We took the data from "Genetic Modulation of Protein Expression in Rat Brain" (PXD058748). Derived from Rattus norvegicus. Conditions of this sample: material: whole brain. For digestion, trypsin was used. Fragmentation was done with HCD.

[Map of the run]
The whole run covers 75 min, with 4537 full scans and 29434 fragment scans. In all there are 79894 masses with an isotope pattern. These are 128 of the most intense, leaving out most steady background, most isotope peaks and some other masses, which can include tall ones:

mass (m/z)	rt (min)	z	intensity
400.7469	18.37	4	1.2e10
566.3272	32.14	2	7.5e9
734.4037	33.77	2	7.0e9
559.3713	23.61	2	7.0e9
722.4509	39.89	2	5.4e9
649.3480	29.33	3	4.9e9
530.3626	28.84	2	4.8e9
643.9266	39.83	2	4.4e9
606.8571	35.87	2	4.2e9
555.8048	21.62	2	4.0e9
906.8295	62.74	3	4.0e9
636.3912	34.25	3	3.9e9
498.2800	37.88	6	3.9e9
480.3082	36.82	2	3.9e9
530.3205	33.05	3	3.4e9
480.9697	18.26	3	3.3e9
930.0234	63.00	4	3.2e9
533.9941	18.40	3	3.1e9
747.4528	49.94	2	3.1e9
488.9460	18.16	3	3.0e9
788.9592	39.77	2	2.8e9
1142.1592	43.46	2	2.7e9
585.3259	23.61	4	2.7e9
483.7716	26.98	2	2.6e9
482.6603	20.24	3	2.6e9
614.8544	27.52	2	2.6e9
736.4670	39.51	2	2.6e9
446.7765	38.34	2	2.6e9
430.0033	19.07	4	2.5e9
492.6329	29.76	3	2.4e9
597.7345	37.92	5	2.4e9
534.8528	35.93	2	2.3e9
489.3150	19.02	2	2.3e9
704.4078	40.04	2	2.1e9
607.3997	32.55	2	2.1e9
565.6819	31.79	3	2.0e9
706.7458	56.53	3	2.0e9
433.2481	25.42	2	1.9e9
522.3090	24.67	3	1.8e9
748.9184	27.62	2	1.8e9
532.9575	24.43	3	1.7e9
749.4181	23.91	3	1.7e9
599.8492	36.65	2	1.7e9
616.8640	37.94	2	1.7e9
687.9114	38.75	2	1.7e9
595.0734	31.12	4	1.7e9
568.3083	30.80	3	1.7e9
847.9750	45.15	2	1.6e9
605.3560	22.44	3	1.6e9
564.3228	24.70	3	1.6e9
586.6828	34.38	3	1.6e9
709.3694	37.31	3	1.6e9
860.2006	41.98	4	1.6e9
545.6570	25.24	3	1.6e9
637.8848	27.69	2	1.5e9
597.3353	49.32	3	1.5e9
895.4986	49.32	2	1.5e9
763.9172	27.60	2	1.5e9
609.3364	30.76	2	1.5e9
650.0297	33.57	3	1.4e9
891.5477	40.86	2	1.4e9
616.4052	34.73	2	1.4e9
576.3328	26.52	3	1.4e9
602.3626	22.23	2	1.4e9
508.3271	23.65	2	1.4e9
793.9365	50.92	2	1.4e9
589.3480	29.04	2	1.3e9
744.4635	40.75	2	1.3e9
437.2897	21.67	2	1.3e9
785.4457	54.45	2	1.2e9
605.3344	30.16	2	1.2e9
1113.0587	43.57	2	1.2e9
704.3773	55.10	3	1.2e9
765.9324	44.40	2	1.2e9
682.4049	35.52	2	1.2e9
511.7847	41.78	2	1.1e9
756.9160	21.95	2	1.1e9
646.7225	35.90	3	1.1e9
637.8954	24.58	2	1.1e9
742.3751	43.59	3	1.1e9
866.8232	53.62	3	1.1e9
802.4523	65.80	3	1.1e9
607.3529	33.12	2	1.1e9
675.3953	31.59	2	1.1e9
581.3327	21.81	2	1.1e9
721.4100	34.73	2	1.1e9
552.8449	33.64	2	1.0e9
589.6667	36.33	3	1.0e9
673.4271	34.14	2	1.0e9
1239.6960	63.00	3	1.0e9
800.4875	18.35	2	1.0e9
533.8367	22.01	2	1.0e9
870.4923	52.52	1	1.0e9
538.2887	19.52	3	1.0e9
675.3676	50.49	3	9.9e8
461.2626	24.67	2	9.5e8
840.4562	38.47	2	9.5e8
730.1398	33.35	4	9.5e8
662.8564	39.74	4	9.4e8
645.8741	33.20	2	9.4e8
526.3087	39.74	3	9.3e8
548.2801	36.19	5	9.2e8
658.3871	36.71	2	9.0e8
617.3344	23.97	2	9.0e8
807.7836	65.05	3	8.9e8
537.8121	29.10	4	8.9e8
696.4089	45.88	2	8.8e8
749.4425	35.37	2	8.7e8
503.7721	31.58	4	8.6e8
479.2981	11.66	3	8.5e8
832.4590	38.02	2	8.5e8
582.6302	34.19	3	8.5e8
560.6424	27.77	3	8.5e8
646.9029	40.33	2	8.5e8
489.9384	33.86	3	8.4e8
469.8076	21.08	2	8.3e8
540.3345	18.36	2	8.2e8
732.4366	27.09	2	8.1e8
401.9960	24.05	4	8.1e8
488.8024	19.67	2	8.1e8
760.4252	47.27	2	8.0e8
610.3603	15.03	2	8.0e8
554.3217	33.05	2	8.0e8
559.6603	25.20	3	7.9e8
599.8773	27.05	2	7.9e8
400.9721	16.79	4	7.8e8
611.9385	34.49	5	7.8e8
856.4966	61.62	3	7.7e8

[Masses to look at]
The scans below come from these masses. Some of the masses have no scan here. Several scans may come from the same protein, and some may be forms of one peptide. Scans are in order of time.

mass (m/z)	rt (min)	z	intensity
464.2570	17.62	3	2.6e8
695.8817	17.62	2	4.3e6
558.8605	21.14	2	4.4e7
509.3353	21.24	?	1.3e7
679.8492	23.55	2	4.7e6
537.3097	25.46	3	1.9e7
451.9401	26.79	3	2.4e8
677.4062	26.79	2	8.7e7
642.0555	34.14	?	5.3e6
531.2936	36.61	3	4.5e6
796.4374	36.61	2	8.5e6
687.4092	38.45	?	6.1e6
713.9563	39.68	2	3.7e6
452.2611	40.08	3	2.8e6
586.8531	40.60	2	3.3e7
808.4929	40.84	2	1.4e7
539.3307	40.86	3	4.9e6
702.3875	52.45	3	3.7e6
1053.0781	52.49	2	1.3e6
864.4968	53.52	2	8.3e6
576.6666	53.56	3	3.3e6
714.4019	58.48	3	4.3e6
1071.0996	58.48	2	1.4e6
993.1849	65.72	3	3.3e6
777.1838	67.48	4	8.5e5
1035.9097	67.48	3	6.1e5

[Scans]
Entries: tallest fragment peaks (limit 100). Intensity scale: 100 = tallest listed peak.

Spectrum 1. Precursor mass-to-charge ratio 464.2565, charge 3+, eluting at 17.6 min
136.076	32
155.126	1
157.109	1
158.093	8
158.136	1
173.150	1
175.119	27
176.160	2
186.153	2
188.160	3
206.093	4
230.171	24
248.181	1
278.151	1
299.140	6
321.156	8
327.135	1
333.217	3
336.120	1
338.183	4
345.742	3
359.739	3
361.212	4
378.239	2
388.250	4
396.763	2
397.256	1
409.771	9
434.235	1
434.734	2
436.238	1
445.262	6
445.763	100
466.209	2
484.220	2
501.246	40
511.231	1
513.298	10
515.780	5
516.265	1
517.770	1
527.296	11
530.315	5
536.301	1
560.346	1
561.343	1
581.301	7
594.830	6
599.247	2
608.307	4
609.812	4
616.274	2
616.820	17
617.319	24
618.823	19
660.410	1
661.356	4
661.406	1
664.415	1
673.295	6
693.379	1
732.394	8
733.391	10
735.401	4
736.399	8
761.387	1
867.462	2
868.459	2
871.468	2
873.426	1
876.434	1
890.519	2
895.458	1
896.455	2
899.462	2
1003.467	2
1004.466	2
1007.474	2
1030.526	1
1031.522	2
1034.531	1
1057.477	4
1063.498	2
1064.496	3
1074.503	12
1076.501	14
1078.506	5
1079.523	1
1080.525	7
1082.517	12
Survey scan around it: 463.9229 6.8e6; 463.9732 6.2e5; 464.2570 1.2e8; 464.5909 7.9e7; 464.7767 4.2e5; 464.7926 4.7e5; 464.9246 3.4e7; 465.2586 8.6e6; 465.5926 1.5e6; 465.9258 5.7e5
Ion assignments:
445.763,b4^2
501.246,y3
136.076,imm(Y)
175.119,y1
230.171,tag ion
527.296,b5^2
321.156,y2-NH3
158.093,y1-NH3
299.140,int YY-CO
673.295,y5
530.315,int K[+229.1629]GD
515.780,y6^2
361.212,b1
388.250,b3^2
338.183,y2
359.739,b2^2
333.217,a1
484.220,y3-NH3
890.519,b4
599.247,y4-NH3
616.274,y4
327.135,int YY
336.120,int GDY
157.109,y1-H2O
693.379,int K[+229.1629]GDY
Assignment: [+229.1629]-MK[+229.1629]GDYYR
Certainty: 0.99
Runners-up: none in contention
From: 14-3-3 protein zeta/delta (Ywhaz, P63102) (or a close relative)

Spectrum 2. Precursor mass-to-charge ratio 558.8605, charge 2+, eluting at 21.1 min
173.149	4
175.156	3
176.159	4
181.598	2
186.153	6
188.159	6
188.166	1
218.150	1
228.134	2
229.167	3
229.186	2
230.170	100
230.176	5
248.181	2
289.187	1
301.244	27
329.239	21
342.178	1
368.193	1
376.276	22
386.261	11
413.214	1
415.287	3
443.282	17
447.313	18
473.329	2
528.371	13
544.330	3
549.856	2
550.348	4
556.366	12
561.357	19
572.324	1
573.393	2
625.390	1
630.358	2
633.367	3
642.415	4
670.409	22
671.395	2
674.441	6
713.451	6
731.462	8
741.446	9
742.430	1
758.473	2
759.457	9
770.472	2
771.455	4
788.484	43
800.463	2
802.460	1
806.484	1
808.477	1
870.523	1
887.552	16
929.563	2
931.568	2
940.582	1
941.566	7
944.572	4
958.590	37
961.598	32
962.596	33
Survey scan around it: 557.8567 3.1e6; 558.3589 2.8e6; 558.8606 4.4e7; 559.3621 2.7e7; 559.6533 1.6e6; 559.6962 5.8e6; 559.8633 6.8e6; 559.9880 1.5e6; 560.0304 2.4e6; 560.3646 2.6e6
Ion assignments:
230.170,tag ion
788.484,y6
301.244,a1
670.409,b5
376.276,y1
329.239,b1
561.357,y3
447.313,y2
443.282,b3
528.371,a4
556.366,b4
386.261,b2
741.446,b6
731.462,y5
674.441,y4
713.451,a6
550.348,parent-NH3^2
642.415,a5
771.455,y6-NH3
415.287,a3
544.330,y3-NH3
228.134,int LN
549.856,parent-H2O^2
342.178,int GGLN
Assignment: [+229.1629]-VGGLNAK[+229.1629]
Certainty: 0.99
Runners-up: none in contention
From: Reticulon 4 interacting protein 1 (Rtn4ip1, A0ABK0LH61)

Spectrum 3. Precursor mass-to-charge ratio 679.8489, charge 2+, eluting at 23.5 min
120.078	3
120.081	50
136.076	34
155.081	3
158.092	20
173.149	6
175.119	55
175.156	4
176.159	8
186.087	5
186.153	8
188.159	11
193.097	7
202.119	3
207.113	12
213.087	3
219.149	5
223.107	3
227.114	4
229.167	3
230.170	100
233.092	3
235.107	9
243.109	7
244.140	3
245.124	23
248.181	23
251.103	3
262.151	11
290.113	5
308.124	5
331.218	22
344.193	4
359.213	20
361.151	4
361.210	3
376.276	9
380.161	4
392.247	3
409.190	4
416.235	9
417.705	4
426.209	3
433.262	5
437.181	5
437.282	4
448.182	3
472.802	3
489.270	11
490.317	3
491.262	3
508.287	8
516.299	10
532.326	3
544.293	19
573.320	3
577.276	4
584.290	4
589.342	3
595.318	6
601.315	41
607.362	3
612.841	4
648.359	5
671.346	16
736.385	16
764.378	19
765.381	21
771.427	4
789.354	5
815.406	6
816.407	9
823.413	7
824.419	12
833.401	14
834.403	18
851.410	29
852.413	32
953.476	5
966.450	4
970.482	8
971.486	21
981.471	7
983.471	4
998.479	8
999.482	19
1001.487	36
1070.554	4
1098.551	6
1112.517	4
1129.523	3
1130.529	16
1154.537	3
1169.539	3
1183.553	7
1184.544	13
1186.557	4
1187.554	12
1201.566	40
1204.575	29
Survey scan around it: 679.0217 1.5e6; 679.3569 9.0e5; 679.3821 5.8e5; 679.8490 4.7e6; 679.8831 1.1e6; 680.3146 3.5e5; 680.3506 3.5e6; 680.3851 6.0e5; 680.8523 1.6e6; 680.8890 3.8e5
Ion assignments:
230.170,tag ion
175.119,y1
120.081,imm(F)
601.315,b4
136.076,imm(Y)
851.410,b6
245.124,y2-NH3
331.218,a1
158.092,y1-NH3
359.213,b1
544.293,b3
764.378,b5
736.385,a5
833.401,b6-H2O
262.151,y2
516.299,a3
416.235,b2
508.287,y4
970.482,a7
998.479,b7
823.413,a6
243.109,int GQG
595.318,y5
815.406,y7
308.124,int GYS
290.113,int GYS-H2O
344.193,y3-NH3
584.290,b4-NH3
573.320,a4
244.140,y2-H2O
491.262,y4-NH3
Assignment: [+229.1629]-EGQGYSFVSR
Certainty: 0.99
Runners-up: none in contention
From: MAGUK p55 subfamily member 2 (Mpp2, D3ZAA9)

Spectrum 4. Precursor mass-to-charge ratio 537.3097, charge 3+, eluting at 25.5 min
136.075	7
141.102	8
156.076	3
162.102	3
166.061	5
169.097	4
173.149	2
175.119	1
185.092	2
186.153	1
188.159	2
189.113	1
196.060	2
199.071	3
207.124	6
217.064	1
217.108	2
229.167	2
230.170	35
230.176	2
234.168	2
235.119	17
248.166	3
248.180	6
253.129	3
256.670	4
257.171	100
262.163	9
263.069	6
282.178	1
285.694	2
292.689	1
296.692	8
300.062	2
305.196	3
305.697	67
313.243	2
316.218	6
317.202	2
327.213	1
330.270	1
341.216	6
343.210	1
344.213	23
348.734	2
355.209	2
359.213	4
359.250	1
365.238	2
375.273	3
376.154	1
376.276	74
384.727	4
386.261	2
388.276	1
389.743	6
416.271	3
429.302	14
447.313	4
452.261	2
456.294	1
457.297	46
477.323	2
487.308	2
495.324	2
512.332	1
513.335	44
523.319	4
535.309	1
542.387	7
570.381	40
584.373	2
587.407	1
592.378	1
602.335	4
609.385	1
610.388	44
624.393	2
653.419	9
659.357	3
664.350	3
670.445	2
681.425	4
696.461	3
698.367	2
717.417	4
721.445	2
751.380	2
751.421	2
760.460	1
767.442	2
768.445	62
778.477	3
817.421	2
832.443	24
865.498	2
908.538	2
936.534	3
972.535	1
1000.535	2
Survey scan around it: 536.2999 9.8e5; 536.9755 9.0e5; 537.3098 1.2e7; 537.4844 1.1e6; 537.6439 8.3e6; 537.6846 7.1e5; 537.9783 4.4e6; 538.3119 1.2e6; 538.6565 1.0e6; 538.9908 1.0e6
Ion assignments:
257.171,y2^2
376.276,y1
305.697,y3^2
768.445,b5-CH4SO
457.297,b2
513.335,y2
610.388,y3
570.381,b3
230.170,tag ion
832.443,b5
344.213,b1
235.119,int PH
429.302,a2
653.419,b4-CH4SO
141.102,int PA-CO
542.387,a3
207.124,int PH-CO
316.218,a1
263.069,int M[+15.9949]D
341.216,y4^2
389.743,y5^2
681.425,y4
717.417,b4
169.097,int PA
778.477,y5
936.534,b7-CH4SO
865.498,b6-CH4SO
1000.535,b7
495.324,y2-H2O
376.154,int LM[+15.9949]D
592.378,y3-H2O
359.250,y1-NH3
972.535,a7
Assignment: [+229.1629]-NLLM[+15.9949]DPAPHK[+229.1629]
Certainty: 0.99
Runners-up: none in contention
From: Microtubule-associated protein 1S (Map1s, P0C5W1)

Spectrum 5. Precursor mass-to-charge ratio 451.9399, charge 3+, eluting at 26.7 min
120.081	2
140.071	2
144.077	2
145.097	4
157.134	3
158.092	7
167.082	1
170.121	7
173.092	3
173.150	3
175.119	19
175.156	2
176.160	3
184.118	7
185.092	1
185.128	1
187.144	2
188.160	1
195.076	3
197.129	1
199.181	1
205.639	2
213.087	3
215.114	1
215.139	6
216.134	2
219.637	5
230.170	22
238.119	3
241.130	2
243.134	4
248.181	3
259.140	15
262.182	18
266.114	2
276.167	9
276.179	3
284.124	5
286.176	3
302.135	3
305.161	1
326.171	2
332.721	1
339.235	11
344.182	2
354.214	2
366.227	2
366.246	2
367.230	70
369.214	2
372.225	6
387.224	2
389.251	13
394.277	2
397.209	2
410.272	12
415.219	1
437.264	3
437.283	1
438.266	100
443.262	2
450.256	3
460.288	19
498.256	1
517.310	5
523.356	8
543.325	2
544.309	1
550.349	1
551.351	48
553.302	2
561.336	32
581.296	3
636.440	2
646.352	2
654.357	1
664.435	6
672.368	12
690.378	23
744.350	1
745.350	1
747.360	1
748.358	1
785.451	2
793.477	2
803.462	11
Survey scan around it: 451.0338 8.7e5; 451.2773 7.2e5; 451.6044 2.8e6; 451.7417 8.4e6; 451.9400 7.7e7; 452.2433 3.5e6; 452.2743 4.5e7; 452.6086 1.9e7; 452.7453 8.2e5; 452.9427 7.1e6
Ion assignments:
438.266,b2
367.230,b1
551.351,b3
561.336,y5
690.378,y6
230.170,tag ion
175.119,y1
460.288,y4
259.140,y2-NH3
389.251,y3
672.368,y6-H2O
410.272,a2
803.462,y7
339.235,a1
276.167,y2
523.356,a3
184.118,b1^2
158.092,y1-NH3
215.139,int LT
372.225,y3-NH3
664.435,b4
219.637,b2^2
284.124,int ETA-H2O
145.097,int TA-CO
243.134,int LE
276.179,b3^2
157.134,int AL-CO
173.092,int TA
286.176,int TAL
302.135,int ETA
785.451,y7-H2O
543.325,y5-H2O
326.171,int LET-H2O
443.262,y4-NH3
793.477,b5
187.144,int LT-CO
387.224,int TALT
636.440,a4
344.182,int LET
185.128,int AL
544.309,y5-NH3
332.721,b4^2
415.219,int LETA
197.129,int LT-H2O
Assignment: [+229.1629]-HALLETALTR
Certainty: 0.99
Runners-up: none in contention
From: Sideroflexin-5 (Sfxn5, Q8CFD0)

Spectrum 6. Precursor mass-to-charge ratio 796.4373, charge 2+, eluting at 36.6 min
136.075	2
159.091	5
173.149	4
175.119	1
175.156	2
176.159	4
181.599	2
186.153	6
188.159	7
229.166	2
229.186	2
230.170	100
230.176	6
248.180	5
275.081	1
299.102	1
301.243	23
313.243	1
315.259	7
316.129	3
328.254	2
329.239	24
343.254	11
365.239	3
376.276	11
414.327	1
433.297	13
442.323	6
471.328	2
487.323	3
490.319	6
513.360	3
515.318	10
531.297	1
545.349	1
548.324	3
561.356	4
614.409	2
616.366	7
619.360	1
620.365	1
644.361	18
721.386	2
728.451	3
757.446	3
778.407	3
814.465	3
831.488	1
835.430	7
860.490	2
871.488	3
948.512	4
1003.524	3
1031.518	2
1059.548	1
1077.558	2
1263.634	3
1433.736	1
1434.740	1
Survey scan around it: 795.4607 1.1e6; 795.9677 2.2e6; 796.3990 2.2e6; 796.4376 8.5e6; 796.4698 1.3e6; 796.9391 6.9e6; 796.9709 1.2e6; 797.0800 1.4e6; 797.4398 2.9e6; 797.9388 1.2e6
Ion assignments:
230.170,tag ion
329.239,b1
301.243,a1
644.361,b3
376.276,y1
515.318,b2
835.430,y6
616.366,a3
490.319,y2
159.091,imm(W)
561.356,y3
948.512,y7
487.323,a2
778.407,y5
1003.524,a7
757.446,b4
1263.634,y9
814.465,b5
871.488,b6
1031.518,b7
721.386,y4
1077.558,y8
275.081,int GGC[+57.0215]
1059.548,y8-H2O
Assignment: [+229.1629]-VWELGGC[+57.0215]ANK[+229.1629]
Certainty: 0.99
Runners-up: none in contention
From: Signal recognition particle receptor subunit alpha (Srpra, Q3KRC3)

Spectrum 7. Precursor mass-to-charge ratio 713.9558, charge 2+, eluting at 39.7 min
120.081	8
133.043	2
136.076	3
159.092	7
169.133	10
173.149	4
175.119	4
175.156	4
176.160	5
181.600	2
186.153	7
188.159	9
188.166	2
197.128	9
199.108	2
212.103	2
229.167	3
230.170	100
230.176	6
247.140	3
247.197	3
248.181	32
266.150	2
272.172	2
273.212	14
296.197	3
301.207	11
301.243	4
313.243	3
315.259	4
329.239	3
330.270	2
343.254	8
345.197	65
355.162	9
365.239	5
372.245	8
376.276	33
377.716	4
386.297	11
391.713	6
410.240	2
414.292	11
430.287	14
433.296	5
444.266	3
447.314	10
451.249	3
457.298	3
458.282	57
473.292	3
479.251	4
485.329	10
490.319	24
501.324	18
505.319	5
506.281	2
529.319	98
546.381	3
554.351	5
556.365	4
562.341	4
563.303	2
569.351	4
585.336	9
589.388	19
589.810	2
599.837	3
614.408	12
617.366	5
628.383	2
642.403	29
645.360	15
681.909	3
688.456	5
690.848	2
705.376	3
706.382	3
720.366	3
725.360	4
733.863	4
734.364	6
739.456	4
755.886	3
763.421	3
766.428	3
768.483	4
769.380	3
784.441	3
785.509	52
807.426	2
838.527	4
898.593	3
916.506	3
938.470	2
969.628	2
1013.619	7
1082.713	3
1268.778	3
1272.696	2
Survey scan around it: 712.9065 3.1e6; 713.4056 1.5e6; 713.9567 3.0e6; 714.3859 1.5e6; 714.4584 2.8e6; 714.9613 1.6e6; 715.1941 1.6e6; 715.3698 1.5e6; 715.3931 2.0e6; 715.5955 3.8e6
Ion assignments:
230.170,tag ion
529.319,b3
345.197,b1
458.282,b2
785.509,y5
376.276,y1
642.403,b4
501.324,a3
430.287,a2
614.408,a4
768.483,y5-NH3
1082.713,y8
898.593,y6
969.628,y7
410.240,int LAPQ
Assignment: [+229.1629]-DIALLAPQK[+229.1629]
Certainty: 0.45
Runners-up: none in contention
From: RCG55419 (rCG_55419, A6JR84), if the peptide is right

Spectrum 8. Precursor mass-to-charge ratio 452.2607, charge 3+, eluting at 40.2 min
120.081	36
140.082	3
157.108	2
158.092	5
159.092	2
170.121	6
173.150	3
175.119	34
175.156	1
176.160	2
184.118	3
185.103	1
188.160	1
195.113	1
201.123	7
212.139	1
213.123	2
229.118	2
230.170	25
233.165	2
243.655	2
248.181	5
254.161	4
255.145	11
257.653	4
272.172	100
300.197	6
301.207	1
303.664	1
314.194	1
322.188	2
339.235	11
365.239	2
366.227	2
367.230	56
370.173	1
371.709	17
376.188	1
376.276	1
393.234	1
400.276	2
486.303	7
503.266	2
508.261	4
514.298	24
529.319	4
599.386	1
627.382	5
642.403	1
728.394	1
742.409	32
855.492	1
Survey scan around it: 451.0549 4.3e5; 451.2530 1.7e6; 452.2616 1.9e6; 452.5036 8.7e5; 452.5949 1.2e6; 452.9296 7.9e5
Ion assignments:
272.172,y2
367.230,b1
120.081,imm(F)
175.119,y1
742.409,b4
230.170,tag ion
514.298,b2
371.709,b4^2
255.145,y2-NH3
339.235,a1
201.123,int LD-CO
486.303,a2
627.382,b3
158.092,y1-NH3
254.161,y2-H2O
257.653,b2^2
184.118,b1^2
229.118,int LD
157.108,y1-H2O
314.194,b3^2
855.492,b5
376.188,int FLD
370.173,y3-NH3
728.394,y6
599.386,a3
Assignment: [+229.1629]-HFLDIIDPR
Certainty: 0.99
Runners-up: none in contention
From: Sideroflexin-5 (Sfxn5, Q8CFD0)

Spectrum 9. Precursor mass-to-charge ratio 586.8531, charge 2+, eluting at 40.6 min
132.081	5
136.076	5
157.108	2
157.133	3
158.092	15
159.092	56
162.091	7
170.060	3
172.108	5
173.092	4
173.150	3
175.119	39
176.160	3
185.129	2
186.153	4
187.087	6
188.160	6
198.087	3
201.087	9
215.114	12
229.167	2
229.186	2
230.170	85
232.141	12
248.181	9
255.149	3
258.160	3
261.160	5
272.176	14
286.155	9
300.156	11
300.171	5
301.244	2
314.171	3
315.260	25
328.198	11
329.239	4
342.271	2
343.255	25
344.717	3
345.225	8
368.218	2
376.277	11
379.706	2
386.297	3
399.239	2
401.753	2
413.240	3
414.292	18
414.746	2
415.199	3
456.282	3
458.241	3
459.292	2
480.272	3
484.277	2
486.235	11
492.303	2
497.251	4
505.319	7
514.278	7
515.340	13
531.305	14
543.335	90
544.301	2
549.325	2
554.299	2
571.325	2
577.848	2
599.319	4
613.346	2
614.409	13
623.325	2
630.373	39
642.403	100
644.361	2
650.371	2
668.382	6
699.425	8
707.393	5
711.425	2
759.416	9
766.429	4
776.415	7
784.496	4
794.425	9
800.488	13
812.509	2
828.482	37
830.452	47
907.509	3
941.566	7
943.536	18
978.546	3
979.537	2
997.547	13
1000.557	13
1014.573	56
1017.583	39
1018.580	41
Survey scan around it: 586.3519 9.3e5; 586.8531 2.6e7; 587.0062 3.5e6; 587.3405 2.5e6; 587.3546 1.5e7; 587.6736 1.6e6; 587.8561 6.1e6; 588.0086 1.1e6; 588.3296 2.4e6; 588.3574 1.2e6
Ion assignments:
642.403,b4
543.335,b3
230.170,tag ion
159.092,imm(W)
830.452,y7
175.119,y1
630.373,y5
828.482,b5
315.260,a1
343.255,b1
414.292,b2
158.092,y1-NH3
272.176,int WI-CO
531.305,y4
800.488,a5
614.409,a4
515.340,a3
232.141,y2
215.114,y2-NH3
300.156,int AEV
486.235,int AEVW
328.198,y3-NH3
759.416,y6
286.155,int VW
201.087,int AE
345.225,y3
514.278,y4-NH3
941.566,b6
300.171,int WI
173.092,int AE-CO
386.297,a2
415.199,int EVW
258.160,int VW-CO
577.848,parent-H2O^2
157.108,y1-H2O
399.239,int VWI
613.346,y5-NH3
Assignment: [+229.1629]-IAEVWIGR
Certainty: 0.99
Runners-up: none in contention
From: Purine-rich element-binding protein gamma (Purg, A6IVT5)

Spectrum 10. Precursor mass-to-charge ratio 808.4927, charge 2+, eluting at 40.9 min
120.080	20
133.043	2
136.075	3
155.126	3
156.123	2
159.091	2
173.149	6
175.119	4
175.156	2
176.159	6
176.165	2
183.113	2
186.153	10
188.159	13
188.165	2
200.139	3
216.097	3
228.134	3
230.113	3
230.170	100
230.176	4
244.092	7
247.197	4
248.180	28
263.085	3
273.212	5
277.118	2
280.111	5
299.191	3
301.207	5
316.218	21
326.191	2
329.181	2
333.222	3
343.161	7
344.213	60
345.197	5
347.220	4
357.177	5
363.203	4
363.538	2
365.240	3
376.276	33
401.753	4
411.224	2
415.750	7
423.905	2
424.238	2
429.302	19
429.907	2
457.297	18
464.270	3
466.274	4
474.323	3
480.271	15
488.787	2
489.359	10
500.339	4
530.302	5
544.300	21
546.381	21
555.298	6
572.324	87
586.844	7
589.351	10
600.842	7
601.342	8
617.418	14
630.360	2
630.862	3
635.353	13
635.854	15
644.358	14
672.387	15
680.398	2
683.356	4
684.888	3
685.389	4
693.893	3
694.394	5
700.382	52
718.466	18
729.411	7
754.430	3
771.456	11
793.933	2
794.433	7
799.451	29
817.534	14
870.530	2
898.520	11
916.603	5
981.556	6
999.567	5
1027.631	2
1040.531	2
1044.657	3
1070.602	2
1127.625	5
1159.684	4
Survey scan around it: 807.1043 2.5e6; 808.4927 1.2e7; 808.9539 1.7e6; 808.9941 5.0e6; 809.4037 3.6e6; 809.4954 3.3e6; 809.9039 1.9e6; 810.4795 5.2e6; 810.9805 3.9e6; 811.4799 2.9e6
Ion assignments:
230.170,tag ion
572.324,b3
344.213,b1
700.382,b4
376.276,y1
799.451,b5
546.381,y3
316.218,a1
429.302,a2
718.466,y5
457.297,b2
672.387,a4
617.418,y4
817.534,y6
771.456,a5
898.520,b6
489.359,y2
244.092,int DQ
343.161,int DQV
555.298,b3-NH3
981.556,b7-H2O
999.567,b7
357.177,int IDQ
916.603,y7
1127.625,b9
1159.684,y9
683.356,b4-NH3
200.139,int QV-CO
216.097,int DQ-CO
230.113,int TAG
228.134,int QV
1044.657,y8
329.181,int VTAG
1070.602,b8
1027.631,y8-NH3
870.530,a6
Assignment: [+229.1629]-NIDQVVTAGLK[+229.1629]
Certainty: 0.99
Runners-up: none in contention
From: Glutathione hydrolase 1 proenzyme (Ggt1, P07314)

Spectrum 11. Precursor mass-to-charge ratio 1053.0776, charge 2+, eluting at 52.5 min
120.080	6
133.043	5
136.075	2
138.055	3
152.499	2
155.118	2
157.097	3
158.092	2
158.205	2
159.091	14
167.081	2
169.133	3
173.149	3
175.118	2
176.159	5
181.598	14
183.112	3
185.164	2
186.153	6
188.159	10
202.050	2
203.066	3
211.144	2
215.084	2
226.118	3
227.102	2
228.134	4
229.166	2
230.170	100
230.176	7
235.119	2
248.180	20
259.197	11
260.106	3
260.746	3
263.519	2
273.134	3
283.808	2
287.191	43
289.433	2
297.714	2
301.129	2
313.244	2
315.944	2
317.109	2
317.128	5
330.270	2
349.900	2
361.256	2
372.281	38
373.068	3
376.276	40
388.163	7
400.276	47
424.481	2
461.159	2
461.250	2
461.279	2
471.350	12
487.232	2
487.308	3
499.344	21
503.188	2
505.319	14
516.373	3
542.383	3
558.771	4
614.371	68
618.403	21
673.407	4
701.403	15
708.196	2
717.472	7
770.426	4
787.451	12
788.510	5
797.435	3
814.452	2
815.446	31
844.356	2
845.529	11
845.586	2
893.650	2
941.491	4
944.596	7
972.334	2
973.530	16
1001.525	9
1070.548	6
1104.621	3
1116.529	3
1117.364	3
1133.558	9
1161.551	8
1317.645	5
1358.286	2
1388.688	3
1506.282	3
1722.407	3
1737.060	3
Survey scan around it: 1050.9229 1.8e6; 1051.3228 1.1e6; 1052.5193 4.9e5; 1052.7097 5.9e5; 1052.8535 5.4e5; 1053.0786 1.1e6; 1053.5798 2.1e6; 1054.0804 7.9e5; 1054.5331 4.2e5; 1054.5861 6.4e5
Ion assignments:
230.170,tag ion
614.371,b4
400.276,b2
287.191,b1
376.276,y1
372.281,a2
815.446,b6
618.403,y3
499.344,b3
973.530,a7
701.403,b5
505.319,y2
159.091,imm(W)
471.350,a3
787.451,a6
259.197,a1
845.529,y6
1001.525,b7
1133.558,a8
1161.551,b8
717.472,y4
944.596,y7
388.163,int SNW
1317.645,b10
317.128,int C[+57.0215]VG
788.510,y5
133.043,imm(C(cam))
673.407,a5
228.134,int VGA
1388.688,b11
273.134,int NW-CO
157.097,int VG
260.106,int C[+57.0215]V
797.435,b6-H2O
487.308,y2-H2O
203.066,int DS
1104.621,y8
503.188,int DSNW
317.109,int DSN
301.129,int NW
461.159,int NWC[+57.0215]
Assignment: [+229.1629]-GLVDSNWC[+57.0215]VGAVLEK[+229.1629]
Certainty: 0.99
Runners-up: none in contention
From: Mitochondrial import receptor subunit TOM40B (Tomm40l, A4F267)

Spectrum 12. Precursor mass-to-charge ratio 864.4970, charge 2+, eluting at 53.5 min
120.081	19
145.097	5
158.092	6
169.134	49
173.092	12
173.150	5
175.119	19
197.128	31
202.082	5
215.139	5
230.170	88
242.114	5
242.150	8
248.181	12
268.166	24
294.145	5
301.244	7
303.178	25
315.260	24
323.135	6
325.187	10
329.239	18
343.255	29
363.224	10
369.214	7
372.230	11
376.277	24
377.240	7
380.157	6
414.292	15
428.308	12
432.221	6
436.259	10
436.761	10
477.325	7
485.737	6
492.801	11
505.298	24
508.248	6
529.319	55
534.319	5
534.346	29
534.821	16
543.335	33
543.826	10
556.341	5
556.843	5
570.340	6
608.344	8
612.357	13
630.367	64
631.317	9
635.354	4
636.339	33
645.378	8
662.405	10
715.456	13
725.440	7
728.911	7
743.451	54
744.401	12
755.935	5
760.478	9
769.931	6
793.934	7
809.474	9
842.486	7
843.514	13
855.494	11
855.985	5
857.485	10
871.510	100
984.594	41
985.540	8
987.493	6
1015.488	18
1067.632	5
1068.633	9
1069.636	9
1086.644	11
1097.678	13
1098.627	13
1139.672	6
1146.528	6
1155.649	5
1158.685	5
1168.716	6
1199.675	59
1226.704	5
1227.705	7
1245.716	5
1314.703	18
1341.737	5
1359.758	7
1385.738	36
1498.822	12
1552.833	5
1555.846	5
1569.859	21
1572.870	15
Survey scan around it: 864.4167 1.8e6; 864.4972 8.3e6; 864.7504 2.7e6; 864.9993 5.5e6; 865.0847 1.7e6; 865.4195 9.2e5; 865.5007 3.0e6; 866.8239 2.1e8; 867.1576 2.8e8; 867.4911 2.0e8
Ion assignments:
871.510,b6
230.170,tag ion
630.367,b4
1199.675,y11
529.319,b3
743.451,b5
984.594,b7
1385.738,y13
197.128,int TL-H2O
343.255,b1
303.178,y3
315.260,a1
175.119,y1
1314.703,y12
414.292,b2
1098.627,y10
1097.678,b8
612.357,b4-H2O
715.456,a5
843.514,a6
744.401,y7
855.494,parent-H2O^2
857.485,y8
631.317,y6
242.150,int LQ
985.540,y9
725.440,b5-H2O
1168.716,b9
158.092,y1-NH3
432.221,y4
215.139,int TL
855.985,parent-NH3^2
Assignment: [+229.1629]-LADTLQILAQEGAR
Certainty: 0.99
Runners-up: none in contention
From: Glutathione hydrolase 1 proenzyme (Ggt1, P07314)

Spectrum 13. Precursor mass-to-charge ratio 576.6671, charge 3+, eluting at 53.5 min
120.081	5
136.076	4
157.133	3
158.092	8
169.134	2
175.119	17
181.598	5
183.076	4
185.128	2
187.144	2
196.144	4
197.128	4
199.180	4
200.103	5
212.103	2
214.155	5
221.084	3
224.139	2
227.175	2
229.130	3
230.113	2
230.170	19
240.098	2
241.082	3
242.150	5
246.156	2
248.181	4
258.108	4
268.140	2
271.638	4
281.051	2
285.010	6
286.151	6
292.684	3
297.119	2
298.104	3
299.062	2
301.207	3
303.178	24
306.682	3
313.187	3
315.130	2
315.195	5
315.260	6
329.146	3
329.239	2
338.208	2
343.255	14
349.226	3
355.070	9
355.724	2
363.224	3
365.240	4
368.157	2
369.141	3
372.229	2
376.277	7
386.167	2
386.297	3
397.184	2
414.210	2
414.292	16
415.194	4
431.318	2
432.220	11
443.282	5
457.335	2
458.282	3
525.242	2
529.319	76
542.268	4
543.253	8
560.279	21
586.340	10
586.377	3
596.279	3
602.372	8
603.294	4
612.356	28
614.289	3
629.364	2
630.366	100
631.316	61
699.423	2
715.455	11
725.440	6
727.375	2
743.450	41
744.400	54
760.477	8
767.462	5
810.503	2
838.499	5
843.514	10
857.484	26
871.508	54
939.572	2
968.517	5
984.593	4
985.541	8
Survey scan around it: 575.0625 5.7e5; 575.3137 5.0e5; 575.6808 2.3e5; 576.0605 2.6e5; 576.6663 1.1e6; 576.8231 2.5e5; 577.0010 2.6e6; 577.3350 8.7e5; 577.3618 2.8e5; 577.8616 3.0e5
The same neutral mass as scan 12, in a different charge state and at about the same time. The peaks in common include that scan's b7, y1, y3, y4, y6, y7, y8 and y9.
Ion assignments:
630.366,b4
529.319,b3
631.316,y6
744.400,y7
871.508,b6
743.450,b5
612.356,b4-H2O
857.484,y8
303.178,y3
560.279,y5
230.170,tag ion
175.119,y1
414.292,b2
343.255,b1
432.220,y4
715.455,a5
843.514,a6
158.092,y1-NH3
602.372,a4
985.541,y9
543.253,y5-NH3
286.151,y3-NH3
725.440,b5-H2O
315.260,a1
214.155,int LQ-CO
200.103,int AQ
242.150,int LQ
968.517,y9-NH3
199.180,int IL-CO
415.194,y4-NH3
271.638,y5-H2O^2
984.593,b7
258.108,int QE
542.268,y5-H2O
614.289,y6-NH3
157.133,int LA-CO
229.130,y2-NH3
386.297,a2
313.187,int LAQ
329.146,int AQE
727.375,y7-NH3
185.128,int LA
240.098,int QE-H2O
246.156,y2
414.210,y4-H2O
315.130,int QEG
230.113,int QE-CO
386.167,int AQEG
227.175,int IL
297.119,int QEG-H2O
Assignment: [+229.1629]-LADTLQILAQEGAR
Certainty: 0.99
Runners-up: none in contention
From: Glutathione hydrolase 1 proenzyme (Ggt1, P07314)

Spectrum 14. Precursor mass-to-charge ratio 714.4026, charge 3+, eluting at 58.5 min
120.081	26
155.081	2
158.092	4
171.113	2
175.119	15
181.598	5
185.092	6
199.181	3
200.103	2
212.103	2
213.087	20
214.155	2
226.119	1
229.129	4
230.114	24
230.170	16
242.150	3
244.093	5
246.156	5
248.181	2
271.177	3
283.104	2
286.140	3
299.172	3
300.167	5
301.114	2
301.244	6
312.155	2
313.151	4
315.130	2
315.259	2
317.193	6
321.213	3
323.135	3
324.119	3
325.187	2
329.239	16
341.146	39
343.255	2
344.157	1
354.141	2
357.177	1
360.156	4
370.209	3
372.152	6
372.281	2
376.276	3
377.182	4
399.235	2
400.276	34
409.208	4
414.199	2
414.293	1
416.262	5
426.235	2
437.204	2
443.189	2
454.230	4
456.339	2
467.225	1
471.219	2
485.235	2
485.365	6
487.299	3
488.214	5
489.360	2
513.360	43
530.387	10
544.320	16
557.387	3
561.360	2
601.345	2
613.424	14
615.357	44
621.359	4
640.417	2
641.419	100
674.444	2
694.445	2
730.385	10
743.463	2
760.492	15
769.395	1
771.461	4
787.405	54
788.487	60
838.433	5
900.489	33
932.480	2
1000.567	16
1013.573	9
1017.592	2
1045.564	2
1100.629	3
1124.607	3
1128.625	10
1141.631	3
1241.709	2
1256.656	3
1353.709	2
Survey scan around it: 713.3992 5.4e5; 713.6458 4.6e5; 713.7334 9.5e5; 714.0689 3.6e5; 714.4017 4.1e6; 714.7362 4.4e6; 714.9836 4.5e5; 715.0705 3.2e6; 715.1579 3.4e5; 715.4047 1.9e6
Ion assignments:
641.419,b4
788.487,b5
787.405,y9
615.357,y7
513.360,b3
341.146,int PDQ
400.276,b2
900.489,y10
120.081,imm(F)
213.087,int PD
230.170,tag ion
1000.567,b7
329.239,b1
544.320,y6
175.119,y1
760.492,a5
613.424,a4
1128.625,b8
730.385,y8
1013.573,y11
485.365,a3
317.193,y3
185.092,int PD-CO
301.244,a1
244.093,int DQ
246.156,y2
488.214,int QFPD
300.167,y3-NH3
416.262,y4
158.092,y1-NH3
360.156,int FPD
229.129,y2-NH3
454.230,int PDQL
771.461,b5-NH3
286.140,int LGD
1124.607,y12-NH3
487.299,y5
1141.631,y12
242.150,int LQ
299.172,int AGAV
1256.656,y13
1100.629,a8
1353.709,y14
301.114,int GDAG
214.155,int LQ-CO
372.281,a2
171.113,int LG
399.235,y4-NH3
1241.709,b9
200.103,int AGA
315.130,int DAGA
769.395,y9-H2O
357.177,int DQL
Assignment: [+229.1629]-VALQFPDQLLGDAGAVAAR
Certainty: 0.99
Runners-up: none in contention
From: 2-(3-amino-3-carboxypropyl)histidine synthase subunit 2 (Dph2, Q568Y2)

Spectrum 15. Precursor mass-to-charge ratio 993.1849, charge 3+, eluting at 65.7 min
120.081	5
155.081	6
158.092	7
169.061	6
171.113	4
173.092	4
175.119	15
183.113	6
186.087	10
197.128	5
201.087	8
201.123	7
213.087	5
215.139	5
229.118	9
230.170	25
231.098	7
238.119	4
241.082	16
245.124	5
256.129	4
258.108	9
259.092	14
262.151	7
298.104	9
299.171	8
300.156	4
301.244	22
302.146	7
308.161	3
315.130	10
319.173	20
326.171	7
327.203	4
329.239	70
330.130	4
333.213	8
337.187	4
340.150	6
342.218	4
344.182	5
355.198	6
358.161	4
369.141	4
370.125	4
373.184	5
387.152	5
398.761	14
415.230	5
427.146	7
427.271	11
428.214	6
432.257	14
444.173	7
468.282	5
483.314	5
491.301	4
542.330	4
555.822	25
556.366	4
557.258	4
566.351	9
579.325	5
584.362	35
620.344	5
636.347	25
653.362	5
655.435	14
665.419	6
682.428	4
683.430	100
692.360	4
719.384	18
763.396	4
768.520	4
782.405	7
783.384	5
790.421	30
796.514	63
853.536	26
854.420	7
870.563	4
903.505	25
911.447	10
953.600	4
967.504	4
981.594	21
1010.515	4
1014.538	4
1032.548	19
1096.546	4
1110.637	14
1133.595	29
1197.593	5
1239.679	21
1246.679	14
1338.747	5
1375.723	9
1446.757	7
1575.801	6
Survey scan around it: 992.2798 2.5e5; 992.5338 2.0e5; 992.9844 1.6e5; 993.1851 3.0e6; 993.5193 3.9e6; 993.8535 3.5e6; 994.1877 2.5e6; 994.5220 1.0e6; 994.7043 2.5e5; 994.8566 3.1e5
Ion assignments:
683.430,b5
329.239,b1
796.514,b6
584.362,b4
790.421,y8-CH4SO
1133.595,y11-CH4SO
853.536,b7
903.505,y9-CH4SO
230.170,tag ion
636.347,y6
301.244,a1
981.594,b8
1239.679,b10
319.173,y3
1032.548,y10-CH4SO
719.384,y7-CH4SO
241.082,int EE-H2O
175.119,y1
259.092,int EE
1246.679,y12-CH4SO
655.435,a5
432.257,y4
1110.637,b9
315.130,int GQE
186.087,int GQ
258.108,int QE
1375.723,y13-CH4SO
566.351,b4-H2O
229.118,int EV
299.171,int LGQ
201.087,int EA
231.098,int TE
302.146,y3-NH3
1446.757,y14-CH4SO
326.171,int ELT-H2O
444.173,int GQEE
201.123,int TV
158.092,y1-NH3
854.420,y8
262.151,y2
355.198,int PGTV
428.214,int LGQE
340.150,int EEV-H2O
183.113,int TV-H2O
665.419,b5-H2O
1575.801,y15-CH4SO
155.081,int PG
387.152,int QEE
415.230,y4-NH3
120.081,imm(F)
197.128,int LT-H2O
579.325,y5
468.282,int PGTVL
215.139,int LT
1197.593,y11
483.314,b3
344.182,int ELT
783.384,y7
213.087,int TE-H2O
245.124,y2-NH3
1338.747,b11
358.161,int EEV
967.504,y9
556.366,a4
256.129,int PGT
768.520,a6
300.156,int VEA
173.092,int EA-CO
1096.546,y10
953.600,a8
171.113,int LG
238.119,int PGT-H2O
330.130,int EAE
369.141,int QEE-H2O
Assignment: [+229.1629]-VPGTVLGQEEVEAELTELAM[+15.9949]GFLGSR
Certainty: 0.99
Runners-up: none in contention
From: Protein phosphatase 1F (Ppm1f, Q9WVR7)

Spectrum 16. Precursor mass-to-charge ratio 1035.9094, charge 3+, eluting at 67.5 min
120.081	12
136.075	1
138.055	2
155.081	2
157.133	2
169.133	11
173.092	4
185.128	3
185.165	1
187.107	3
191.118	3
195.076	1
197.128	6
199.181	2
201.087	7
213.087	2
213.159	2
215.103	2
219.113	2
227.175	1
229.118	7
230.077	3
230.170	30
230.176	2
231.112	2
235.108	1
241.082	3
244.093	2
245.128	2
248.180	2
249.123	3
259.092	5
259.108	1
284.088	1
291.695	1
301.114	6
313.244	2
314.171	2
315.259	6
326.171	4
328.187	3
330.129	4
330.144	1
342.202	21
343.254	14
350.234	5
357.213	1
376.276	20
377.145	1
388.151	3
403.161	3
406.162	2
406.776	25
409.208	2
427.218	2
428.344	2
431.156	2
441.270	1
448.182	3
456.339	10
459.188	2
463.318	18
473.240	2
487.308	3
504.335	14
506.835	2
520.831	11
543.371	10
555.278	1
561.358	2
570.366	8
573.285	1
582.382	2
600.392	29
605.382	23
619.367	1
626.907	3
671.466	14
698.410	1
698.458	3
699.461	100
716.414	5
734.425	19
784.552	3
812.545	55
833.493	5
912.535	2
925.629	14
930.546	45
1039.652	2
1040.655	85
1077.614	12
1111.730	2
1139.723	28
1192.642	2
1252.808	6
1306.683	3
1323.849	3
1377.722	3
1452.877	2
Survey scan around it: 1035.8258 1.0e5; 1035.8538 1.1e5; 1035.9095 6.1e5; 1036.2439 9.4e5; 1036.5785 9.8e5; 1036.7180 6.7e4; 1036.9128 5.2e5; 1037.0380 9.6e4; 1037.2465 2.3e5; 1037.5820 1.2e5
Ion assignments:
699.461,b5
1040.655,b8
812.545,b6
930.546,y6
230.170,tag ion
600.392,b4
1139.723,b9
605.382,y3
342.202,int ILD
376.276,y1
734.425,y4
925.629,b7
343.254,b1
671.466,a5
504.335,y2
120.081,imm(F)
1077.614,y7
169.133,int PV-CO
456.339,b2
543.371,b3
201.087,int AE
229.118,int LD
301.114,int AND
315.259,a1
197.128,int PV
1252.808,b10
716.414,y4-H2O
259.092,int EE
833.493,y5
330.129,int AEE
173.092,int AE-CO
326.171,int PVE
187.107,int DV-CO
230.077,int ND
191.118,int FA-CO
328.187,int LDV
241.082,int EE-H2O
1306.683,y9
487.308,y2-NH3
388.151,int EEF-H2O
185.128,int IA
784.552,a6
448.182,int FAND
1323.849,b11
1377.722,y10
427.218,int PVET
157.133,int IA-CO
582.382,b4-H2O
912.535,y6-H2O
314.171,int IAE
1192.642,y8
199.181,int IL-CO
219.113,int FA
1452.877,b12
213.159,int VI
245.128,int FP
215.103,int DV
473.240,int FPVE
428.344,a2
1111.730,a9
406.162,int EEF
377.145,int NDF
441.270,int VILD
357.213,int LSGV
227.175,int IL
185.165,int VI-CO
555.278,int PVETQ
Assignment: [+229.1629]-ILSGVILDVIAEEFANDFPVETQK[+229.1629]
Certainty: 0.99
Runners-up: none in contention
From: Cytoglobin (Cygb, Q921A4)

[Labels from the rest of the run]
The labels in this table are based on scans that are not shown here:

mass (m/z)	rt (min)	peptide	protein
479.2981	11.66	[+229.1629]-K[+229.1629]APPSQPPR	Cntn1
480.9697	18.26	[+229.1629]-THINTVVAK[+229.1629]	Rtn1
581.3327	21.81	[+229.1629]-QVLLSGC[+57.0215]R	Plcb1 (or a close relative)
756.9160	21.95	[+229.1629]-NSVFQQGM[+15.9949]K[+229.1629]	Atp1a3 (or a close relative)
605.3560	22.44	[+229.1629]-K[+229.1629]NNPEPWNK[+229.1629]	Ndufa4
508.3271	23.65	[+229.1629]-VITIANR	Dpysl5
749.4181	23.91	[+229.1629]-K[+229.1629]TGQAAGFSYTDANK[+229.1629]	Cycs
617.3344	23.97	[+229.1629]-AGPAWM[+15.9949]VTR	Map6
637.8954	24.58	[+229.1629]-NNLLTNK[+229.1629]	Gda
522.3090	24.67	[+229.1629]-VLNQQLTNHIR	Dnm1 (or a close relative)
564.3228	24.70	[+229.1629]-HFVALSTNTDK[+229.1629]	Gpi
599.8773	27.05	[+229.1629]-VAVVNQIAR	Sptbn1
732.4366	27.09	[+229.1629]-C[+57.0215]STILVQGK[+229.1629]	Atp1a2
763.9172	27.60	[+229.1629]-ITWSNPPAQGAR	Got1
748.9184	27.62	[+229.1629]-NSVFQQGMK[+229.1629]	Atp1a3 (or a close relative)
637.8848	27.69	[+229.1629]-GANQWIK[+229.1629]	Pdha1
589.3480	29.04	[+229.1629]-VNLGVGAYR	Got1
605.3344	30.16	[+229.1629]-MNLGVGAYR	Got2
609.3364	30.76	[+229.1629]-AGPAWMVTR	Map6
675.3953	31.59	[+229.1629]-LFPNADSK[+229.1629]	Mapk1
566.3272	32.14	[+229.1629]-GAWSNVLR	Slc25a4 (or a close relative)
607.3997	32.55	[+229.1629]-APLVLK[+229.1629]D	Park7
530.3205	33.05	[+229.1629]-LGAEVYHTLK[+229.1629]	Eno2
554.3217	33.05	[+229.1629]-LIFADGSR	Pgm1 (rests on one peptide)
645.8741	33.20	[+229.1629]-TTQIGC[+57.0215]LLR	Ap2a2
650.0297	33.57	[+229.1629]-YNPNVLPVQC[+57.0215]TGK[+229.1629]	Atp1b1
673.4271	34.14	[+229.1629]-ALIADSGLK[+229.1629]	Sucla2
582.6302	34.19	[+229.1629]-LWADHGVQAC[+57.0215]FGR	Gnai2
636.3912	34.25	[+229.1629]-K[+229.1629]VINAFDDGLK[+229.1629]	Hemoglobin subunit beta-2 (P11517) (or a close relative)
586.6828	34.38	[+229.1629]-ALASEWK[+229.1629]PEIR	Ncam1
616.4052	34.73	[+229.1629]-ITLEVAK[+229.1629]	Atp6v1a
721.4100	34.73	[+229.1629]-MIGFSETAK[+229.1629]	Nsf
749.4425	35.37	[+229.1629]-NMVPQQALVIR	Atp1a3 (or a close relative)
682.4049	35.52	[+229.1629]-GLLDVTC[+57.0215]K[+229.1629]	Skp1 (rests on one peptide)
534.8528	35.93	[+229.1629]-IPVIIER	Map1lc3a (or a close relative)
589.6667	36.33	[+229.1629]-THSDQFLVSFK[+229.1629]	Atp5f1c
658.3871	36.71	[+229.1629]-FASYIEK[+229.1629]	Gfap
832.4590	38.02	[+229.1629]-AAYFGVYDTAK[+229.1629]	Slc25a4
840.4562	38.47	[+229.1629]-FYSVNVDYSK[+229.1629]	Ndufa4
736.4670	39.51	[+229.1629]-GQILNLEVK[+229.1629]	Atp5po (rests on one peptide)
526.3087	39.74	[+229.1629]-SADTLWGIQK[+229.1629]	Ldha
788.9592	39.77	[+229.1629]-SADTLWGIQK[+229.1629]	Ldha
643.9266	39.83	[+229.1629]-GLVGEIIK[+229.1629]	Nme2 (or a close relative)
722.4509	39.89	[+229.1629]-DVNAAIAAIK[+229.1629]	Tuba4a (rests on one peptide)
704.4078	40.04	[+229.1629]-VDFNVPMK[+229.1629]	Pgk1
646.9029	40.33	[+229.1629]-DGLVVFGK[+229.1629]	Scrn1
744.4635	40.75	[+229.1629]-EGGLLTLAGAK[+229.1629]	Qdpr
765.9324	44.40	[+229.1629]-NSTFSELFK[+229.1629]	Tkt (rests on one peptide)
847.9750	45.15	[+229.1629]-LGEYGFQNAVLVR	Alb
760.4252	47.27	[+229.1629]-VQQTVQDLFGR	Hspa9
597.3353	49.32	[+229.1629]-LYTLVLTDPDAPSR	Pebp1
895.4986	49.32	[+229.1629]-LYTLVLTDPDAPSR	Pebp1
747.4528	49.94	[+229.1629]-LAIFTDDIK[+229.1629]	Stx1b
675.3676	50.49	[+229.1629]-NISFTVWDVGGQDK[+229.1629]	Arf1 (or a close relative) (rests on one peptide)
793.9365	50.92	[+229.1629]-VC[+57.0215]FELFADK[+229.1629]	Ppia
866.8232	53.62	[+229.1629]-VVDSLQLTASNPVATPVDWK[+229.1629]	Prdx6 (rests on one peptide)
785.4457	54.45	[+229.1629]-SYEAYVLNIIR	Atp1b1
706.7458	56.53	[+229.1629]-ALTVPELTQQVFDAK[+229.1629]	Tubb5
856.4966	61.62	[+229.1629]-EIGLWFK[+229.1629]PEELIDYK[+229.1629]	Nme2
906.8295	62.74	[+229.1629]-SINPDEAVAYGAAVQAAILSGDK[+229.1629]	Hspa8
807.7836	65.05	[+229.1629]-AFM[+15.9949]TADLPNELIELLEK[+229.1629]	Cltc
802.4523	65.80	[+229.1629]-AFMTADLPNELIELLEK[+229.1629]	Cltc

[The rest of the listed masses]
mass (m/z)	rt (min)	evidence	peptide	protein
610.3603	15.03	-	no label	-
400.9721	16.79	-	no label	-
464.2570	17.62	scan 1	[+229.1629]-MK[+229.1629]GDYYR	Ywhaz (or a close relative)
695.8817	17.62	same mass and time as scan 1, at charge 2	[+229.1629]-MK[+229.1629]GDYYR	Ywhaz (or a close relative)
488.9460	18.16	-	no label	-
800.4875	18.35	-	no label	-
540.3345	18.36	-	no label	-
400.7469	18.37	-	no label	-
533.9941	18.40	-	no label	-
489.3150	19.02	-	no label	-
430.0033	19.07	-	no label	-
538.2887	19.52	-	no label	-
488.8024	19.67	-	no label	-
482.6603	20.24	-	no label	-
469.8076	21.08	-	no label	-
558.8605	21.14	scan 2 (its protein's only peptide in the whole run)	[+229.1629]-VGGLNAK[+229.1629]	Rtn4ip1 (rests on one peptide)
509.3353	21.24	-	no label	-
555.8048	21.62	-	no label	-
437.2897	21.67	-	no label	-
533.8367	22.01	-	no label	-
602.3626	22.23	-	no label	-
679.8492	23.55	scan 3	[+229.1629]-EGQGYSFVSR	Mpp2
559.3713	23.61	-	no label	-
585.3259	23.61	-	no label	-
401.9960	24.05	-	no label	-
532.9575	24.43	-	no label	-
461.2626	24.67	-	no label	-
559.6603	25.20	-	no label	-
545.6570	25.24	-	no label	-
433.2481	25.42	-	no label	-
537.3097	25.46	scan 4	[+229.1629]-NLLM[+15.9949]DPAPHK[+229.1629]	Map1s
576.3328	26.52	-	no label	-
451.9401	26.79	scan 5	[+229.1629]-HALLETALTR	Sfxn5
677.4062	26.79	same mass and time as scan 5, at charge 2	[+229.1629]-HALLETALTR	Sfxn5
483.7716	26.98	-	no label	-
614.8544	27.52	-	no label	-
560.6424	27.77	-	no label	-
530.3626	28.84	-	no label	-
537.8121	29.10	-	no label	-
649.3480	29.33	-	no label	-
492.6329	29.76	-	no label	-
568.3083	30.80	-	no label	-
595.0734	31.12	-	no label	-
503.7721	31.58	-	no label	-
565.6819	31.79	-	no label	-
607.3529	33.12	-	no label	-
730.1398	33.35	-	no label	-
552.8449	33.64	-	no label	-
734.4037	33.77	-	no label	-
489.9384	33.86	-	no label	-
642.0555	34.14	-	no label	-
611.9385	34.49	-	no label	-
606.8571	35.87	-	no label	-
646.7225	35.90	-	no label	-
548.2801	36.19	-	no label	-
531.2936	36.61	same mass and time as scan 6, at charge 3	[+229.1629]-VWELGGC[+57.0215]ANK[+229.1629]	Srpra
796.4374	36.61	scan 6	[+229.1629]-VWELGGC[+57.0215]ANK[+229.1629]	Srpra
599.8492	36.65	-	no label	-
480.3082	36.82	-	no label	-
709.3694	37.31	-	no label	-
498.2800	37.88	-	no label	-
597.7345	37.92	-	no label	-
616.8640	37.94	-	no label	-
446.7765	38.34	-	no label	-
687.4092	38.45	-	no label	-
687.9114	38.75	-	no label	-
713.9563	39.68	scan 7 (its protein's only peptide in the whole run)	[+229.1629]-DIALLAPQK[+229.1629] (only a guess)	RCG55419 (A6JR84), if the peptide is right (rests on one peptide)
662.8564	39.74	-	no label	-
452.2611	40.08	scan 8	[+229.1629]-HFLDIIDPR	Sfxn5
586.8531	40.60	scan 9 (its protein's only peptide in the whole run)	[+229.1629]-IAEVWIGR	Purg (rests on one peptide)
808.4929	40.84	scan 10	[+229.1629]-NIDQVVTAGLK[+229.1629]	Ggt1
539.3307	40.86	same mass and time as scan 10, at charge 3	[+229.1629]-NIDQVVTAGLK[+229.1629]	Ggt1
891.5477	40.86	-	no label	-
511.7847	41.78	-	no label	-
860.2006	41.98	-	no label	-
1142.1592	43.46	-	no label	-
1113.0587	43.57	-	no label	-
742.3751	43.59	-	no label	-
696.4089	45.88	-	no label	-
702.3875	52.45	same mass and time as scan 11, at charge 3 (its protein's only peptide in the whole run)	[+229.1629]-GLVDSNWC[+57.0215]VGAVLEK[+229.1629]	Tomm40l (rests on one peptide)
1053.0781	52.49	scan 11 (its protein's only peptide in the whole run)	[+229.1629]-GLVDSNWC[+57.0215]VGAVLEK[+229.1629]	Tomm40l (rests on one peptide)
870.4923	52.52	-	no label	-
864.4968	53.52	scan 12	[+229.1629]-LADTLQILAQEGAR	Ggt1
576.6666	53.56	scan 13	[+229.1629]-LADTLQILAQEGAR	Ggt1
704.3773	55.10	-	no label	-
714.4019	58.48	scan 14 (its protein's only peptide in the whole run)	[+229.1629]-VALQFPDQLLGDAGAVAAR	Dph2 (rests on one peptide)
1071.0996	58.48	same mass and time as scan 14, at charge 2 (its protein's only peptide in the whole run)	[+229.1629]-VALQFPDQLLGDAGAVAAR	Dph2 (rests on one peptide)
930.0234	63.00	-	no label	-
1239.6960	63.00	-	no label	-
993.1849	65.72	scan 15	[+229.1629]-VPGTVLGQEEVEAELTELAM[+15.9949]GFLGSR	Ppm1f
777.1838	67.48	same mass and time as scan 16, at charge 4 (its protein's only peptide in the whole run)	[+229.1629]-ILSGVILDVIAEEFANDFPVETQK[+229.1629]	Cygb (rests on one peptide)
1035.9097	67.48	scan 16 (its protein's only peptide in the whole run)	[+229.1629]-ILSGVILDVIAEEFANDFPVETQK[+229.1629]	Cygb (rests on one peptide)

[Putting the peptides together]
- Scans 5 and 8: 2 peptides of Sideroflexin-5 (Sfxn5, Q8CFD0). These scans cover residues 45-53 and 249-258 of its 342 residues.
- Scans 10, 12 and 13: 2 peptides of Glutathione hydrolase 1 proenzyme (Ggt1, P07314). These scans cover residues 212-225 and 517-527 of its 568 residues.